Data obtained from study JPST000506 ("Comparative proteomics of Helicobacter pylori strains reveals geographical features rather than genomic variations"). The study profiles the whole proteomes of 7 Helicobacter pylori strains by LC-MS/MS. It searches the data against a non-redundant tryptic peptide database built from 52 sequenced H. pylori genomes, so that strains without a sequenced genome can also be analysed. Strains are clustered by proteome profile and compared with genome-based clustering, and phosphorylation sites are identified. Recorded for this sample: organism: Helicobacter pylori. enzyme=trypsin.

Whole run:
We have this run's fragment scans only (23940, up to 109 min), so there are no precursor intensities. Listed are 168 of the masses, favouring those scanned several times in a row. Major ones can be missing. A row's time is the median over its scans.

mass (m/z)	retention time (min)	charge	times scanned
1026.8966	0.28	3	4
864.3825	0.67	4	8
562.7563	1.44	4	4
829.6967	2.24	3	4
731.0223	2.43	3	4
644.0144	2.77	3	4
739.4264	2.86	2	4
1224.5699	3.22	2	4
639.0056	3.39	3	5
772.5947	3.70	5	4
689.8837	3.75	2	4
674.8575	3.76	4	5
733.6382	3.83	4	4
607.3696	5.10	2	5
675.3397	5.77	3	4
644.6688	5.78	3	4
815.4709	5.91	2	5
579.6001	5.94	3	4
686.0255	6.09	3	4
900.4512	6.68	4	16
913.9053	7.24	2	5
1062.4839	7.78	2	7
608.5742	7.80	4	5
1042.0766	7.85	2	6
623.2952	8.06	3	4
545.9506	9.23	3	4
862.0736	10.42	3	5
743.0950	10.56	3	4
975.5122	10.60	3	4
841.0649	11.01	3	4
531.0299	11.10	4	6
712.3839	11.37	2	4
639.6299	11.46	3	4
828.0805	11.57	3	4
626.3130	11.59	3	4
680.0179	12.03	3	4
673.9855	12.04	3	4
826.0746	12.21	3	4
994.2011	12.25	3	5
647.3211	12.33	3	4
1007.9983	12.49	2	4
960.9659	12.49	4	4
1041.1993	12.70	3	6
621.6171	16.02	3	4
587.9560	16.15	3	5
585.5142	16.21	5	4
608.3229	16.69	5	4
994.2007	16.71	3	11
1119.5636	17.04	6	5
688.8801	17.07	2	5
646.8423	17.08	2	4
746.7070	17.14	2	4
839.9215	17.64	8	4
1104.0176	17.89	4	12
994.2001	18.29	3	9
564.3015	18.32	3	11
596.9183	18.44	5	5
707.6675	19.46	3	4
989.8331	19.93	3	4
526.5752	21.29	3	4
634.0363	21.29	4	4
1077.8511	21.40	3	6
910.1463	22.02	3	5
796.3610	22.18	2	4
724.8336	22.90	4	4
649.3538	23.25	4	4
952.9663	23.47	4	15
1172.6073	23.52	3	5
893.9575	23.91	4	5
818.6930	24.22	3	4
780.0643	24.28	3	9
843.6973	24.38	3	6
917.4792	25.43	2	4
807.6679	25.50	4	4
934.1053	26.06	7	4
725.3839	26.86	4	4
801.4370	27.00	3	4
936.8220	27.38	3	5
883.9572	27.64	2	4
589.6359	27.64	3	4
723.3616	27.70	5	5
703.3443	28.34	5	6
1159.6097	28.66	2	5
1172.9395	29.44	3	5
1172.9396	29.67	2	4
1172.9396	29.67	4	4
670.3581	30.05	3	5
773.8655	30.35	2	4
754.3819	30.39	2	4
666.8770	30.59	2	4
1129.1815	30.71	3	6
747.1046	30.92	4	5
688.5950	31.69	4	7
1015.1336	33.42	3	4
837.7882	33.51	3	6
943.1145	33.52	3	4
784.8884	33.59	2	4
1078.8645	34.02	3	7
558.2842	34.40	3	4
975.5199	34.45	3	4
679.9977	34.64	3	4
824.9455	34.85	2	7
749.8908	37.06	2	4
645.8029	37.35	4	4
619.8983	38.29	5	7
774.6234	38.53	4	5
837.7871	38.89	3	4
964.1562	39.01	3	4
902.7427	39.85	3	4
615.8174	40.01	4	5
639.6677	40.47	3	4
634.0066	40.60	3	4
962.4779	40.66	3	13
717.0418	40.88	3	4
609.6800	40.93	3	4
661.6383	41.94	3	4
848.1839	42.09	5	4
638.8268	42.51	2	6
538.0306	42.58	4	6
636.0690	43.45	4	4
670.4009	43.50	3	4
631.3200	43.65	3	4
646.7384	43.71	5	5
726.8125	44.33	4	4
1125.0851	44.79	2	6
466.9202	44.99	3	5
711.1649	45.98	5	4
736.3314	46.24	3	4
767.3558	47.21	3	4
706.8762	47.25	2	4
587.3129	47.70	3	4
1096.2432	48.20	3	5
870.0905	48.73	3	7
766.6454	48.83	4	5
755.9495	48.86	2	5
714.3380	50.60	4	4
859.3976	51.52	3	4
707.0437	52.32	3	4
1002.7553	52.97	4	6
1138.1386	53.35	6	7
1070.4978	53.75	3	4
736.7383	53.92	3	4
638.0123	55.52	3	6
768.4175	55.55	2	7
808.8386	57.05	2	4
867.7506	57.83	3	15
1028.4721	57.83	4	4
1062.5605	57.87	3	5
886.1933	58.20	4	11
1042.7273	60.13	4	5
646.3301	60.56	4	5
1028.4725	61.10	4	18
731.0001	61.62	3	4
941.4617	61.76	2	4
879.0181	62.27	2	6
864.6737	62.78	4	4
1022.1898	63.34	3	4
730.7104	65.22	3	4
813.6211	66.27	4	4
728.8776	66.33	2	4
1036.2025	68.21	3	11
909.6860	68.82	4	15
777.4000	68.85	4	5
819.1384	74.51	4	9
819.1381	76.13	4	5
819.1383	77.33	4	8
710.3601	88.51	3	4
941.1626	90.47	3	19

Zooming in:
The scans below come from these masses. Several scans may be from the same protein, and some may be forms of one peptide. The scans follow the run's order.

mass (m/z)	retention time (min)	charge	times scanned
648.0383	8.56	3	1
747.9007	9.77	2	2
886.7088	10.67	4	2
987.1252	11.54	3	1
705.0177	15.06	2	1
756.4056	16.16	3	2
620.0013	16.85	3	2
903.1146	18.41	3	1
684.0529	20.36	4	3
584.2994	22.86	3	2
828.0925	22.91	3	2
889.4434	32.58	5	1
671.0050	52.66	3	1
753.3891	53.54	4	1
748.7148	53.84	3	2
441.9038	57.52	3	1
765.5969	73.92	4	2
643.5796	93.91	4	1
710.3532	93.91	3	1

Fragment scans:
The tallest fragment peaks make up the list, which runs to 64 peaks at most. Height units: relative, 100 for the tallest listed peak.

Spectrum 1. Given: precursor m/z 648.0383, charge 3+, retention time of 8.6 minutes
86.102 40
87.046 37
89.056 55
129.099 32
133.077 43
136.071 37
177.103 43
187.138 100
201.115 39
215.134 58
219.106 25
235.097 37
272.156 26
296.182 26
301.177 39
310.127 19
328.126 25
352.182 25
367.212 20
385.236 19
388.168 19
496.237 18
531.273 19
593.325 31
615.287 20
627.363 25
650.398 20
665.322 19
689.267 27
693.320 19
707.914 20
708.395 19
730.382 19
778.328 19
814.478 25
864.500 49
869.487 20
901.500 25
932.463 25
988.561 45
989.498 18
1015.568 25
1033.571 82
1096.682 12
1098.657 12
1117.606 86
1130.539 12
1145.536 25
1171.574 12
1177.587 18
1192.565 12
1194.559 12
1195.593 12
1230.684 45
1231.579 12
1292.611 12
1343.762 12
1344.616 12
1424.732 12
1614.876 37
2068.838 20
Assignments: y_5-NH3 at 627.363 | y_13 2+ at 707.914 | y_7 at 814.478 | y_16 2+ at 864.500 | y_9 at 988.561 | y_10 at 1117.606 | y_11 at 1230.684 | y_12 at 1343.762
Hits: {"TLISIALLESSLGLNNKR": "highly likely"}

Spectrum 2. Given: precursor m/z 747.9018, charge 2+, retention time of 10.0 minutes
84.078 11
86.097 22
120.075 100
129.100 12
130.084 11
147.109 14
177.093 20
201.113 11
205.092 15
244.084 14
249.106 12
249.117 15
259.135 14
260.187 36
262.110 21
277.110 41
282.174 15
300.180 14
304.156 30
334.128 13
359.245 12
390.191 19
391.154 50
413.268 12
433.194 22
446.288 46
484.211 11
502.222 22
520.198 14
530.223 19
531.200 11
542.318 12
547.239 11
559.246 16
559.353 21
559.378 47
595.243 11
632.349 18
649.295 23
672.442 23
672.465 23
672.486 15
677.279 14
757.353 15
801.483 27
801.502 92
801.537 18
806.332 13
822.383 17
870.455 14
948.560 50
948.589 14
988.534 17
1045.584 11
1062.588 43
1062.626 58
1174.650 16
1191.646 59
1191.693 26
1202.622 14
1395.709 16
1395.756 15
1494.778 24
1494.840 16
Assignments: immonium L/I at 86.097 | a_2 at 129.100 | y_1-NH3 at 130.084 | b_5-NH3 at 530.223 | y_5 at 559.378 | y_6 at 672.465 | y_7 at 801.502 | b_7-NH3 at 806.332 | y_8 at 948.589 | y_9-NH3 at 1045.584 | y_9 at 1062.626 | y_10-NH3 at 1174.650 | y_10 at 1191.646 | y_12 at 1395.756
Hits: {"VGFENFEILSVLK": "almost certain"}

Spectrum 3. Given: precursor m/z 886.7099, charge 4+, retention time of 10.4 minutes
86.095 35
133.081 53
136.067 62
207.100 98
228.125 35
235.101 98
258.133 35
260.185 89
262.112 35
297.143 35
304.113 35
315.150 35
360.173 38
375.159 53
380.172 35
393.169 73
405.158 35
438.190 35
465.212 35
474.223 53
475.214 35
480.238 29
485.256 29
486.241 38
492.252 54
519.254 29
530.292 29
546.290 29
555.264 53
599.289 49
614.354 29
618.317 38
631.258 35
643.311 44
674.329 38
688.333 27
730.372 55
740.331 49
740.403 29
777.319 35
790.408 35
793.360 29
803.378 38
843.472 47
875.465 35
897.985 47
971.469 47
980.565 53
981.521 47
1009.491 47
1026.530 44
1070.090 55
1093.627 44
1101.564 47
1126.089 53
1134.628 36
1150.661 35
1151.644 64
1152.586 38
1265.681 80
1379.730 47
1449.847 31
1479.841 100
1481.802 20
Assignments: immonium L/I at 86.095 | b_4 at 393.169 | b_5 at 492.252 | y_14 2+ at 740.403 | y_9 at 981.521 | b_10 at 1009.491 | y_11-NH3 at 1134.628 | y_11 at 1151.644 | y_12 at 1265.681 | y_14 at 1479.841
Hits: {"AYASVITTSDVAVQSGSLSNLTLNGIHLGDIADIK": "about even"}

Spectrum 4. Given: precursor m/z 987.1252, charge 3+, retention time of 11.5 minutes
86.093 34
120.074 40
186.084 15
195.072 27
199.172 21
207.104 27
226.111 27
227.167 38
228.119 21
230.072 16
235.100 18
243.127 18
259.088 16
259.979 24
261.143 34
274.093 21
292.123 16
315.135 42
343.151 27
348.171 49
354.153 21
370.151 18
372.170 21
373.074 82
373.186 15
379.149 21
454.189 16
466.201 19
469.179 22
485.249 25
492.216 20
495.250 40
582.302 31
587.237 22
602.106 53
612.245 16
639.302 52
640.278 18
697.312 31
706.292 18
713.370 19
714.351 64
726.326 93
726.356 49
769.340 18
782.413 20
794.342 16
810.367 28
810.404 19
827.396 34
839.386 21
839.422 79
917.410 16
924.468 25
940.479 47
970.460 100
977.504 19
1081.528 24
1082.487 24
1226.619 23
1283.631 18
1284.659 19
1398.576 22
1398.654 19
Assignments: none made
Hits: unassigned

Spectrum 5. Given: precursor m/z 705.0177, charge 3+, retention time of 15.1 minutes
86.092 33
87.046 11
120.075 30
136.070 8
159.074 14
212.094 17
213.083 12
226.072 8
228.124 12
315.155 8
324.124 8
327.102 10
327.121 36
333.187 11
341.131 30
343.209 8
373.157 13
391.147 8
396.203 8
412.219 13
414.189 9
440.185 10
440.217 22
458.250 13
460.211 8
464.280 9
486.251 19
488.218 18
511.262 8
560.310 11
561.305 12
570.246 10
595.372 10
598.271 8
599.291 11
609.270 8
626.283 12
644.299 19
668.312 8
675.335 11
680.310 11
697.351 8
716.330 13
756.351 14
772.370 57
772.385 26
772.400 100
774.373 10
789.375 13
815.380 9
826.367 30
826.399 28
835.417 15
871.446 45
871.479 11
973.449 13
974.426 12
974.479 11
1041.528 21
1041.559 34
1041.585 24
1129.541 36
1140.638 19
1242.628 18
Assignments: b_2 at 159.074 | y_2 at 333.187 | b_5 at 486.251 | y_4 at 560.310 | internal PNEFVG at 644.299 | y_5 at 675.335 | b_7-NH3 at 680.310 | b_7 at 697.351 | y_6 at 772.400 | b_8 at 826.399 | y_7 at 871.479 | b_9 at 973.449 | y_9 at 1041.585 | b_11 at 1129.541 | y_10 at 1140.638 | b_12 at 1242.628
Hits: {"TGVDLPNEFVGIVPDNLWK": "highly likely"}

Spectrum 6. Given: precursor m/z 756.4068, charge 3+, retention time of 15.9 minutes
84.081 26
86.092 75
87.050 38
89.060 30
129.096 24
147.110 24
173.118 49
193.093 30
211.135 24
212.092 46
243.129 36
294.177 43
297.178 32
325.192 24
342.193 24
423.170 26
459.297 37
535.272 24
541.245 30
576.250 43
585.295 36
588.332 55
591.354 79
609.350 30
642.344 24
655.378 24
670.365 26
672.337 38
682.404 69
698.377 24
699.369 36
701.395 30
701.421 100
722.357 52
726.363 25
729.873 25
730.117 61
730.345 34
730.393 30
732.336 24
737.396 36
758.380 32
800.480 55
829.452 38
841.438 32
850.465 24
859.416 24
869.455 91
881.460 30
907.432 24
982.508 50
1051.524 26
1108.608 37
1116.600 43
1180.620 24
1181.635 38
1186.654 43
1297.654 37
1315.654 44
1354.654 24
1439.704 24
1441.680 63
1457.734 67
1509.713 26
Assignments: immonium K-NH3 at 84.081 | y_1 at 147.110 | y_4 at 459.297 | y_5 at 588.332 | y_6 at 701.421 | b_7-H2O at 737.396 | y_7 at 800.480 | b_8-H2O at 850.465 | b_10 at 982.508 | y_11 at 1186.654 | b_13 at 1297.654 | b_14 at 1354.654
Hits: {"SIETPNLLGGVESGLVLEIQAK": "highly likely"}

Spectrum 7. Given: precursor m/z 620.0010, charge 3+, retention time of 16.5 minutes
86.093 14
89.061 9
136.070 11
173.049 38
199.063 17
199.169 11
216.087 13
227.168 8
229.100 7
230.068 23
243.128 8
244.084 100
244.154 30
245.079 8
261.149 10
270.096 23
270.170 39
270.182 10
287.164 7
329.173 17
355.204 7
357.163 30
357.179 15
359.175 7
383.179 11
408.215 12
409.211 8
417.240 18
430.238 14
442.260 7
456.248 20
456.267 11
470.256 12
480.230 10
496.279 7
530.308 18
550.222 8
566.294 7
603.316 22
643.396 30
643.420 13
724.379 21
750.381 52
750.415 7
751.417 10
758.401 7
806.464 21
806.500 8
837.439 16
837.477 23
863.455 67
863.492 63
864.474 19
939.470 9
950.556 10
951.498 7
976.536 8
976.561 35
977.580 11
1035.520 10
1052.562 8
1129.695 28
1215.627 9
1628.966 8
Assignments: y_3 at 417.240 | y_5 at 643.420 | y_6 at 806.464 | y_14-NH3 2+ at 863.492 | b_8 at 939.470 | b_9-NH3 at 1035.520 | b_9 at 1052.562 | y_9 at 1129.695 | b_10 at 1215.627 | y_13 at 1628.966
Hits: {"DNLEEKPLLYLLLER": "highly likely"}

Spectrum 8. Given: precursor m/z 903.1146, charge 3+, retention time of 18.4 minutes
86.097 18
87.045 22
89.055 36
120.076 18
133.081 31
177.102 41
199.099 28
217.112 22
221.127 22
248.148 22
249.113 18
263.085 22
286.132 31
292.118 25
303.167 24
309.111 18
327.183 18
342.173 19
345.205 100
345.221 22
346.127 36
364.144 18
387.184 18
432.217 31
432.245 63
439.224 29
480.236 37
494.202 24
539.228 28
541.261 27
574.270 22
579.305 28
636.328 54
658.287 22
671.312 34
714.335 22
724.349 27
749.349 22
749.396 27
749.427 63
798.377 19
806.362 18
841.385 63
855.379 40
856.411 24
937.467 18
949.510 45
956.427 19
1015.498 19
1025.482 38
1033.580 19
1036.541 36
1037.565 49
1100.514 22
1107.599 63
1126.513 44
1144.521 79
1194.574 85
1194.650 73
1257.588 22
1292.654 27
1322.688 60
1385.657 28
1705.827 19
Assignments: immonium L/I at 86.097 | y_3 at 345.205 | y_4 at 432.245 | b_5 at 480.236 | internal PPFMT at 574.270 | y_5 at 579.305 | y_6 at 636.328 | b_7 at 724.349 | y_7 at 749.427 | b_10-H2O at 1025.482 | y_10 at 1036.541 | y_11 at 1107.599 | b_11-H2O at 1126.513 | b_11 at 1144.521 | y_12 at 1194.650 | b_12 at 1257.588 | y_13 at 1322.688 | b_13 at 1385.657
Hits: {"SPTPPPFMTSTLQQSASSLLGFSPTK": "highly likely"}

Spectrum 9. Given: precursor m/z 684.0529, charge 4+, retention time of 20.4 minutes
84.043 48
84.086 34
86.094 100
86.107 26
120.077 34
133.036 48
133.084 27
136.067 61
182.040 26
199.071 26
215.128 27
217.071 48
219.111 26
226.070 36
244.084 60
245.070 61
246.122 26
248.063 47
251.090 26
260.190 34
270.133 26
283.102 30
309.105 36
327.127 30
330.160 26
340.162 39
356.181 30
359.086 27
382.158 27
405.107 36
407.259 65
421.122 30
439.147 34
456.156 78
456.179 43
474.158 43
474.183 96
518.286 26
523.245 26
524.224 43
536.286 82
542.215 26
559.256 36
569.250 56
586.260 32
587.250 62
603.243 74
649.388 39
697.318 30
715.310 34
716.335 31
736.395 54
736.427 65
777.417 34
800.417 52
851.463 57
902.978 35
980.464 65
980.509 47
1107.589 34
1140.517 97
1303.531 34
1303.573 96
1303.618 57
Assignments: immonium E-H2O at 84.043 | immonium L/I at 86.094 | b_3-H2O at 327.127 | internal C[+57.0215]ED at 405.107 | y_3 at 407.259 | b_4-H2O at 456.179 | b_4 at 474.183 | b_5-H2O at 569.250 | y_5 at 649.388 | b_6-H2O at 697.318 | y_6 at 736.427 | y_7 at 851.463 | y_8 at 980.509 | y_9 at 1140.517 | y_10 at 1303.573
Hits: {"ETNEIQSC[+57.0215]LNQIYC[+57.0215]EDSLEFLK": "highly likely"}

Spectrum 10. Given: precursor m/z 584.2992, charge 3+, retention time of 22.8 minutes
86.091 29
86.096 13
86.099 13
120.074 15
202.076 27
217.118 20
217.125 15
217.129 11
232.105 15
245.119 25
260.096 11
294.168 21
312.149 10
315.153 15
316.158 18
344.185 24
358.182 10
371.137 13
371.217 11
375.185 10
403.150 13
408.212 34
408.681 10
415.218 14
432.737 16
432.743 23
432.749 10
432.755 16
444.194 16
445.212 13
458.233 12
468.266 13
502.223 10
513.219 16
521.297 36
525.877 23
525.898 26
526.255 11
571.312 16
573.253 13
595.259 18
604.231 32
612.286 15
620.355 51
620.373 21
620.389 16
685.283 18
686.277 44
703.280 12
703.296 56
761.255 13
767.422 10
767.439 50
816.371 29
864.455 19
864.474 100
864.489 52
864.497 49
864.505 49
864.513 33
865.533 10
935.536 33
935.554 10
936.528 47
Assignments: immonium L/I at 86.096 | y_7 2+ at 432.755 | y_8 2+ at 468.266 | y_4 at 521.297 | b_5 at 604.231 | y_5 at 620.373 | b_6-H2O at 685.283 | b_6-NH3 at 686.277 | b_6 at 703.296 | y_6 at 767.439 | b_7 at 816.371 | y_7 at 864.497 | y_8 at 935.536
Hits: {"SNIEC[+57.0215]VIAPFVLNFK": "highly likely"}

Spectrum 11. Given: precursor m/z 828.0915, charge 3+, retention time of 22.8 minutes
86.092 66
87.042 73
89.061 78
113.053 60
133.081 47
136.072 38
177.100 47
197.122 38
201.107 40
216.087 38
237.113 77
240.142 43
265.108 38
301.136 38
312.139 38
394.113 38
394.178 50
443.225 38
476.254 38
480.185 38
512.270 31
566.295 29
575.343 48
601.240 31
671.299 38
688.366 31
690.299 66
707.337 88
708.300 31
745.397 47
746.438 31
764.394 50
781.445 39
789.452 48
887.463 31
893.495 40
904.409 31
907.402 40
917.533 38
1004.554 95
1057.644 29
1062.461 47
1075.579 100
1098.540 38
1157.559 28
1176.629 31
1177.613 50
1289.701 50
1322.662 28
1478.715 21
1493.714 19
Assignments: internal QSNI at 443.225 | y_5 at 575.343 | b_6-NH3 at 690.299 | b_6 at 707.337 | b_9-H2O at 904.409 | y_8 at 917.533 | y_9 at 1004.554 | y_10 at 1075.579 | y_11 at 1176.629
Hits: {"TYQSNIGGTASLITASQTLVESLK": "highly likely"}

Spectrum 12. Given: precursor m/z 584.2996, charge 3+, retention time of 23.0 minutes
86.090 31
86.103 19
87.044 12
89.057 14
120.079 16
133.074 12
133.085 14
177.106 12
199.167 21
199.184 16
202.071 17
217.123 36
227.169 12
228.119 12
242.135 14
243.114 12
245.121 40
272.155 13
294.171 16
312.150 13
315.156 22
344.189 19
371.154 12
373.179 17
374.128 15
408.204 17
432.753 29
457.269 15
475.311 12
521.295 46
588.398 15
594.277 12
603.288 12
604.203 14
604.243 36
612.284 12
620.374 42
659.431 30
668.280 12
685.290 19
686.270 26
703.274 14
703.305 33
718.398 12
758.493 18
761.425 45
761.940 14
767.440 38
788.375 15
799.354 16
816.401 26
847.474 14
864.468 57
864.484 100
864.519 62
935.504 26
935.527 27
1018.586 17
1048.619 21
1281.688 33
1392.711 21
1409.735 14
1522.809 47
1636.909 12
Same precursor as scan 10 and at about the same time. Shared peaks include scan 10's b_5, b_6, y_5, y_6, y_7, y_7 2+ and y_8.
Assignments: immonium F at 120.079 | y_7 2+ at 432.753 | b_5 at 604.243 | y_5 at 620.374 | b_6-H2O at 685.290 | b_6-NH3 at 686.270 | b_6 at 703.305 | y_6 at 767.440 | b_7-NH3 at 799.354 | b_7 at 816.401 | y_7-NH3 at 847.474 | y_7 at 864.484 | y_8 at 935.527 | y_9 at 1048.619
Hits: {"SNIEC[+57.0215]VIAPFVLNFK": "highly likely"}

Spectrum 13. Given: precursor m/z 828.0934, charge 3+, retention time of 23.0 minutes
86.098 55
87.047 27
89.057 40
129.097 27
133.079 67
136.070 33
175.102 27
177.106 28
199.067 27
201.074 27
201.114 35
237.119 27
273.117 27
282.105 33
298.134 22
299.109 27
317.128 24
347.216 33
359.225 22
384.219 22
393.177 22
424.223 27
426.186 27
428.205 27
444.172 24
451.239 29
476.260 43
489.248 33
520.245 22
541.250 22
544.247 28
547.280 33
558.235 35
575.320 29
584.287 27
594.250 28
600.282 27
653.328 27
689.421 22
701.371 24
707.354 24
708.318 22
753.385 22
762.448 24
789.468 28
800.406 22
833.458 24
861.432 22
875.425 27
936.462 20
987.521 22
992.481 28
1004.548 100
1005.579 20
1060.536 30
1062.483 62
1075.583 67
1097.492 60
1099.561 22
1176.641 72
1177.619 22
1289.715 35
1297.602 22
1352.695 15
Same precursor as scan 11 and at about the same time. Shared peaks include scan 11's y_9, y_10 and y_11.
Assignments: immonium L/I at 86.098 | a_2 at 237.119 | b_3 at 393.177 | b_5 at 594.250 | y_7 at 789.468 | y_9-NH3 at 987.521 | y_9 at 1004.548 | b_11-H2O at 1062.483 | y_10 at 1075.583 | y_11 at 1176.641 | y_12 at 1289.715
Hits: {"TYQSNIGGTASLITASQTLVESLK": "highly likely"}

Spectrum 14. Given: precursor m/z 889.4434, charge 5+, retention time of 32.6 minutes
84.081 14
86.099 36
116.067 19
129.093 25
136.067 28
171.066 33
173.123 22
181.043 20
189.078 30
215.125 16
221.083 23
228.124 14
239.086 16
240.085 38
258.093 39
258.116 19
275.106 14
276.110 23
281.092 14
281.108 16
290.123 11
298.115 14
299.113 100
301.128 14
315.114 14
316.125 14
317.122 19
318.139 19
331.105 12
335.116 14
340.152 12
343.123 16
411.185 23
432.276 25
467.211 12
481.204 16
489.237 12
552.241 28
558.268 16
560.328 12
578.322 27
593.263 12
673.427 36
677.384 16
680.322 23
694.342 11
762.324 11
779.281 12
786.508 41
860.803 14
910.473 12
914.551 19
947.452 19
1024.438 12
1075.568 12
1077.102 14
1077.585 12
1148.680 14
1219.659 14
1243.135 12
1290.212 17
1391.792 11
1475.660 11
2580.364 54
Assignments: immonium K-NH3 at 84.081 | immonium L/I at 86.099 | y_4 at 432.276 | y_6 at 673.427 | y_7 at 786.508 | y_22 3+ at 860.803 | y_8 at 914.551 | y_18 2+ at 1075.568 | y_10 at 1148.680 | y_22 at 2580.364
Hits: {"STSITC[+57.0215]SFNNLSIGYFAVMSIENM[+15.9949]KKLNQAYQILQTALK": "about even", "STSITC[+57.0215]SFNNLSIGYFAVM[+15.9949]SIENMKKLNQAYQILQTALK": "less likely"}

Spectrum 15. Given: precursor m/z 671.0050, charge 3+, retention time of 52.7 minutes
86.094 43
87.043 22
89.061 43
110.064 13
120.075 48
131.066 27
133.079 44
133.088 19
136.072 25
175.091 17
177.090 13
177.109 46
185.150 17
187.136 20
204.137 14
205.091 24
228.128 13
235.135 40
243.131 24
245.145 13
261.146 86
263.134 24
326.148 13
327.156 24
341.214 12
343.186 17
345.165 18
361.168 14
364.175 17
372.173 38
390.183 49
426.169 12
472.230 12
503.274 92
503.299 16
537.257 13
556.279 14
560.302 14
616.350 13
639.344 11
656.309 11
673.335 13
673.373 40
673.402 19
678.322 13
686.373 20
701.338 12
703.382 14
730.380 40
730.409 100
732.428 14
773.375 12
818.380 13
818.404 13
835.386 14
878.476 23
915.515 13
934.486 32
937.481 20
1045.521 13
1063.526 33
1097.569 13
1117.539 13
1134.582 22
Assignments: immonium L/I at 86.094 | immonium Y at 136.072 | y_2 at 204.137 | b_2 at 263.134 | internal GGIL at 341.214 | y_4 at 503.274 | y_5 at 616.350 | y_12 2+ at 639.344 | y_6 at 673.373 | y_7 at 730.409 | b_7-NH3 at 818.404 | y_9 at 934.486 | y_10-H2O at 1045.521 | y_10 at 1063.526 | b_10-NH3 at 1117.539 | b_10 at 1134.582
Hits: {"YVTLQETLEGFGGILE[+57.0215]GK": "less likely"}

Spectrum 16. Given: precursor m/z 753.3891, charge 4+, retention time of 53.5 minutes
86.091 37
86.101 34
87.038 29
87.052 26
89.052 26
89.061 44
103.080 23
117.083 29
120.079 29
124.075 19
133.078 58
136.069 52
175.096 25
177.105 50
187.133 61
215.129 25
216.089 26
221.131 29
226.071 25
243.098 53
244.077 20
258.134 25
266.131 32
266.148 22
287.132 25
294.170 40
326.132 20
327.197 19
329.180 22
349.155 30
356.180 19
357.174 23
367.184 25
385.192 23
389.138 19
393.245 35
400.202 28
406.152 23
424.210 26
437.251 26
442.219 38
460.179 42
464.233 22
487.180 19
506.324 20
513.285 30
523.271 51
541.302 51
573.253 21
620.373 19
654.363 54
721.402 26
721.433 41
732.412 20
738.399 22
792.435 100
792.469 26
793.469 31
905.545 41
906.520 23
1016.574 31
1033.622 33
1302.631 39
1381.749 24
Assignments: immonium F at 120.079 | y_3 at 393.245 | y_4 at 506.324 | y_5 at 620.373 | y_6 at 721.433 | y_7 at 792.469 | y_8 at 905.545 | y_9-NH3 at 1016.574 | y_9 at 1033.622 | y_12 at 1381.749
Hits: {"TLPSVTGVLNQYNEIAYNQLATNIVFK": "highly likely"}

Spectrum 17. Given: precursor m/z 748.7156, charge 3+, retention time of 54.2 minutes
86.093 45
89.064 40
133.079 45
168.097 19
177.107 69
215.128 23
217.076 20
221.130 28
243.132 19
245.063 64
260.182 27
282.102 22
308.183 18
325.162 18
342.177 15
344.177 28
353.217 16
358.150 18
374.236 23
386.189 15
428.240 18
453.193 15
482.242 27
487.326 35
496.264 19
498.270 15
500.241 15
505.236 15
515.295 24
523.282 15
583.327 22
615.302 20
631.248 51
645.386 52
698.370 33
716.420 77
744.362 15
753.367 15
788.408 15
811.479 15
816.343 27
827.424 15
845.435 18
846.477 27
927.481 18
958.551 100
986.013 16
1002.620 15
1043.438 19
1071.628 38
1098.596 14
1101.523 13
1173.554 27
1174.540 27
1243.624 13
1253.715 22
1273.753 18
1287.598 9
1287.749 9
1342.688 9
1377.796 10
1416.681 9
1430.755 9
Assignments: immonium L/I at 86.093 | a_2 at 217.076 | b_3 at 358.150 | y_3 at 374.236 | y_4 at 487.326 | b_6 at 631.248 | y_6 at 645.386 | y_7 at 716.420 | y_9 at 958.551 | y_10 at 1071.628
Hits: {"DELSDAIDSNLILEASAINIK": "highly likely"}

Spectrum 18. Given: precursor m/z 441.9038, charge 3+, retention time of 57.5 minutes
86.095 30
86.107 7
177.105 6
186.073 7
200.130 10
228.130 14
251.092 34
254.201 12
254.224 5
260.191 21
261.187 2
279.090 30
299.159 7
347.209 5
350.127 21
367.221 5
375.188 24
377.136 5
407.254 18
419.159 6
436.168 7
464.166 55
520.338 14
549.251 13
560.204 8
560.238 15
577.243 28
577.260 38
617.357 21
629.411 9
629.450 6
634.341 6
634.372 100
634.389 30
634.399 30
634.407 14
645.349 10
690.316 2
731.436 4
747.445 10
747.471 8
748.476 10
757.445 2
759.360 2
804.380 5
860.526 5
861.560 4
Assignments: immonium L/I at 86.095 | b_5-NH3 at 560.238 | b_5 at 577.260 | y_5-NH3 at 617.357 | y_5 at 634.389 | y_6 at 747.471 | b_7 at 804.380
Hits: {"DYANIINLFLK": "highly likely"}

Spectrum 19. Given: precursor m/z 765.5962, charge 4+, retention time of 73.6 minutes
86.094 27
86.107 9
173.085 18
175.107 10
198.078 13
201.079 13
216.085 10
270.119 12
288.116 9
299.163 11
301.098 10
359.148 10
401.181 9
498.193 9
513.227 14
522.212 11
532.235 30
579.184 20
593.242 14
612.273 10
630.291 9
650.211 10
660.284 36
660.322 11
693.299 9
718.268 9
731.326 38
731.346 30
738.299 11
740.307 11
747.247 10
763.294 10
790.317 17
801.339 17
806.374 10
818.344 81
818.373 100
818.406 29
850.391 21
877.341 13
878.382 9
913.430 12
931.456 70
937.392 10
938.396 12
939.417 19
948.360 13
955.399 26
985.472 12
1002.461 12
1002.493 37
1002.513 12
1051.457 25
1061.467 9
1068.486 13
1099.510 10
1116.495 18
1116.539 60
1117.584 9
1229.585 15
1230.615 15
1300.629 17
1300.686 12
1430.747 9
Assignments: immonium L/I at 86.094 | b_3 at 288.116 | y_3-NH3 at 401.181 | b_5 at 522.212 | y_6 at 731.346 | y_7-NH3 at 801.339 | y_7 at 818.373 | y_8-H2O at 913.430 | y_8 at 931.456 | b_9-H2O at 937.392 | b_9-NH3 at 938.396 | b_9 at 955.399 | y_9-NH3 at 985.472 | y_9 at 1002.493 | b_10-NH3 at 1051.457 | b_10 at 1068.486 | y_10-NH3 at 1099.510 | y_10 at 1116.539 | y_12 at 1300.686
Hits: {"AESAYAFNTLIASC[+57.0215]MEALNALSAQNNER": "highly likely"}

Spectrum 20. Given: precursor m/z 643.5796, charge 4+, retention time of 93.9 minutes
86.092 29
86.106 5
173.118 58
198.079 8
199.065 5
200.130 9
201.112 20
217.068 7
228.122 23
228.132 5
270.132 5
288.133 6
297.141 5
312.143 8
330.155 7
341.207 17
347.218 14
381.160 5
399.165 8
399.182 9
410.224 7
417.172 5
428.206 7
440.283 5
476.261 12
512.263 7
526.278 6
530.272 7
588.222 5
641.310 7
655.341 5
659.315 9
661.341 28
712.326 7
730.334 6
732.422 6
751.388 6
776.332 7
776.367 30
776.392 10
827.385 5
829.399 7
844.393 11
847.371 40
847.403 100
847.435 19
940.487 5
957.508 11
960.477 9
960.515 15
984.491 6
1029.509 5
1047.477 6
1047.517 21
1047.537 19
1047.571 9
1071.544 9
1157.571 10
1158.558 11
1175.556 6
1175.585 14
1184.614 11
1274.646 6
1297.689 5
Assignments: internal NI at 228.132 | b_4-H2O at 399.182 | internal IEAN at 428.206 | internal NILV at 440.283 | y_4 at 476.261 | b_5-H2O at 512.263 | b_5 at 530.272 | b_6-H2O at 641.310 | b_6 at 659.315 | y_6 at 661.341 | y_7 at 776.367 | b_8-NH3 at 827.385 | y_8-H2O at 829.399 | b_8 at 844.393 | y_8 at 847.403 | y_9 at 960.515 | y_10-H2O at 1029.509 | y_10 at 1047.537 | b_10 at 1071.544 | y_11-H2O at 1157.571 | y_11-NH3 at 1158.558 | y_11 at 1175.585 | b_11 at 1184.614 | y_12 at 1274.646 | b_12 at 1297.689
Hits: {"SLSEIEANINILVQSIADNAESIK": "almost certain"}

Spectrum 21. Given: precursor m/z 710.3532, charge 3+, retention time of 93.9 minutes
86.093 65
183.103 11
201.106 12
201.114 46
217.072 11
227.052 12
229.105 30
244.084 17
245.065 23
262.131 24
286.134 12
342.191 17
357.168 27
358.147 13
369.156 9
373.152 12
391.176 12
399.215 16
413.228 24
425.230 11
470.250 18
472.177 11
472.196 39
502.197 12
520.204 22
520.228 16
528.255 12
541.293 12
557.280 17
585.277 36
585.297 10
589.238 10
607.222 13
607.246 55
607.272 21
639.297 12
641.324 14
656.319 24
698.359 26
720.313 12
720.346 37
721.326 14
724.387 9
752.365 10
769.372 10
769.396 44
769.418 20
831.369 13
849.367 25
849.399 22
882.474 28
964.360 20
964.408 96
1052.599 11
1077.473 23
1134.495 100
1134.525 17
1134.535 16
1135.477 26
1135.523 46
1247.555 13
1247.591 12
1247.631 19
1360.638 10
Assignments: y_3 at 391.176 | b_4 at 472.196 | y_4 at 520.228 | b_5 at 585.297 | y_5-H2O at 589.238 | y_5 at 607.246 | b_6 at 698.359 | y_6 at 720.346 | b_7 at 769.418 | y_7-H2O at 831.369 | y_7 at 849.399 | y_8 at 964.408 | b_10 at 1052.599 | y_10 at 1134.525 | y_11 at 1247.591
Hits: {"DLQDIIAILGLDELSEEDK": "almost certain"}

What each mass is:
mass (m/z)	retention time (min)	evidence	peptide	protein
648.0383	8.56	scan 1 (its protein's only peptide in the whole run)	TLISIALLESSLGLNNKR	Transglycosylase SLT domain-containing protein (A0ABD7CBM2) (rests on one peptide)
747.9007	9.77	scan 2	VGFENFEILSVLK	cmoB
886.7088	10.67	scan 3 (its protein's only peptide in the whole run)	AYASVITTSDVAVQSGSLSNLTLNGIHLGDIADIK (uncertain)	flaA (or a close relative), if the peptide is right (rests on one peptide)
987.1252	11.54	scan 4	unknown	-
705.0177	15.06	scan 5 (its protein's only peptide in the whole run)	TGVDLPNEFVGIVPDNLWK	mrdA (rests on one peptide)
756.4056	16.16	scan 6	SIETPNLLGGVESGLVLEIQAK	DUF342 domain-containing protein (A0A7K1P1X4)
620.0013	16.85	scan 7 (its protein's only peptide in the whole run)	DNLEEKPLLYLLLER	a variant or close relative of Uncharacterized protein (A0A4Y4XEW1) (rests on one peptide)
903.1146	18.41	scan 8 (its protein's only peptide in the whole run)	SPTPPPFMTSTLQQSASSLLGFSPTK	topA (rests on one peptide)
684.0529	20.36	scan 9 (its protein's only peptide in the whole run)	ETNEIQSC[+57.0215]LNQIYC[+57.0215]EDSLEFLK	Methyltransferase (A0AAX0RIU9) (rests on one peptide)
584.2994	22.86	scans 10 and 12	SNIEC[+57.0215]VIAPFVLNFK	a variant or close relative of mfd
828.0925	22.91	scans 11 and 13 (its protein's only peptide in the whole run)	TYQSNIGGTASLITASQTLVESLK	a variant or close relative of Sodium:calcium antiporter (A0AAC8SAQ3) (rests on one peptide)
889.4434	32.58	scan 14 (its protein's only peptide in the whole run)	STSITC[+57.0215]SFNNLSIGYFAVMSIENM[+15.9949]KKLNQAYQILQTALK (only a guess)	babB, if the peptide is right (rests on one peptide)
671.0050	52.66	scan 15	YVTLQETLEGFGGILE[+57.0215]GK (only a guess)	atpD, if the peptide is right
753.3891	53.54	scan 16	TLPSVTGVLNQYNEIAYNQLATNIVFK	ABC transporter ATP-binding protein (A0A7K1P043)
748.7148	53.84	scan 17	DELSDAIDSNLILEASAINIK	DUF342 domain-containing protein (A0A7K1P1X4)
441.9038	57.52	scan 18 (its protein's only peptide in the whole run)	DYANIINLFLK	Alpha/beta hydrolase (A0AB37V2P7) (rests on one peptide)
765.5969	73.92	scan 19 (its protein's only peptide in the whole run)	AESAYAFNTLIASC[+57.0215]MEALNALSAQNNER	a variant or close relative of leuS (rests on one peptide)
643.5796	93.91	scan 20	SLSEIEANINILVQSIADNAESIK	Methyl-accepting chemotaxis protein (A0A7K1NZ06)
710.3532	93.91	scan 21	DLQDIIAILGLDELSEEDK	atpD

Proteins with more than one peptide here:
- Scans 6 and 17: 2 peptides of DUF342 domain-containing protein (F7218_07645, A0A7K1P1X4). These scans cover residues 299-341 of its 614 residues.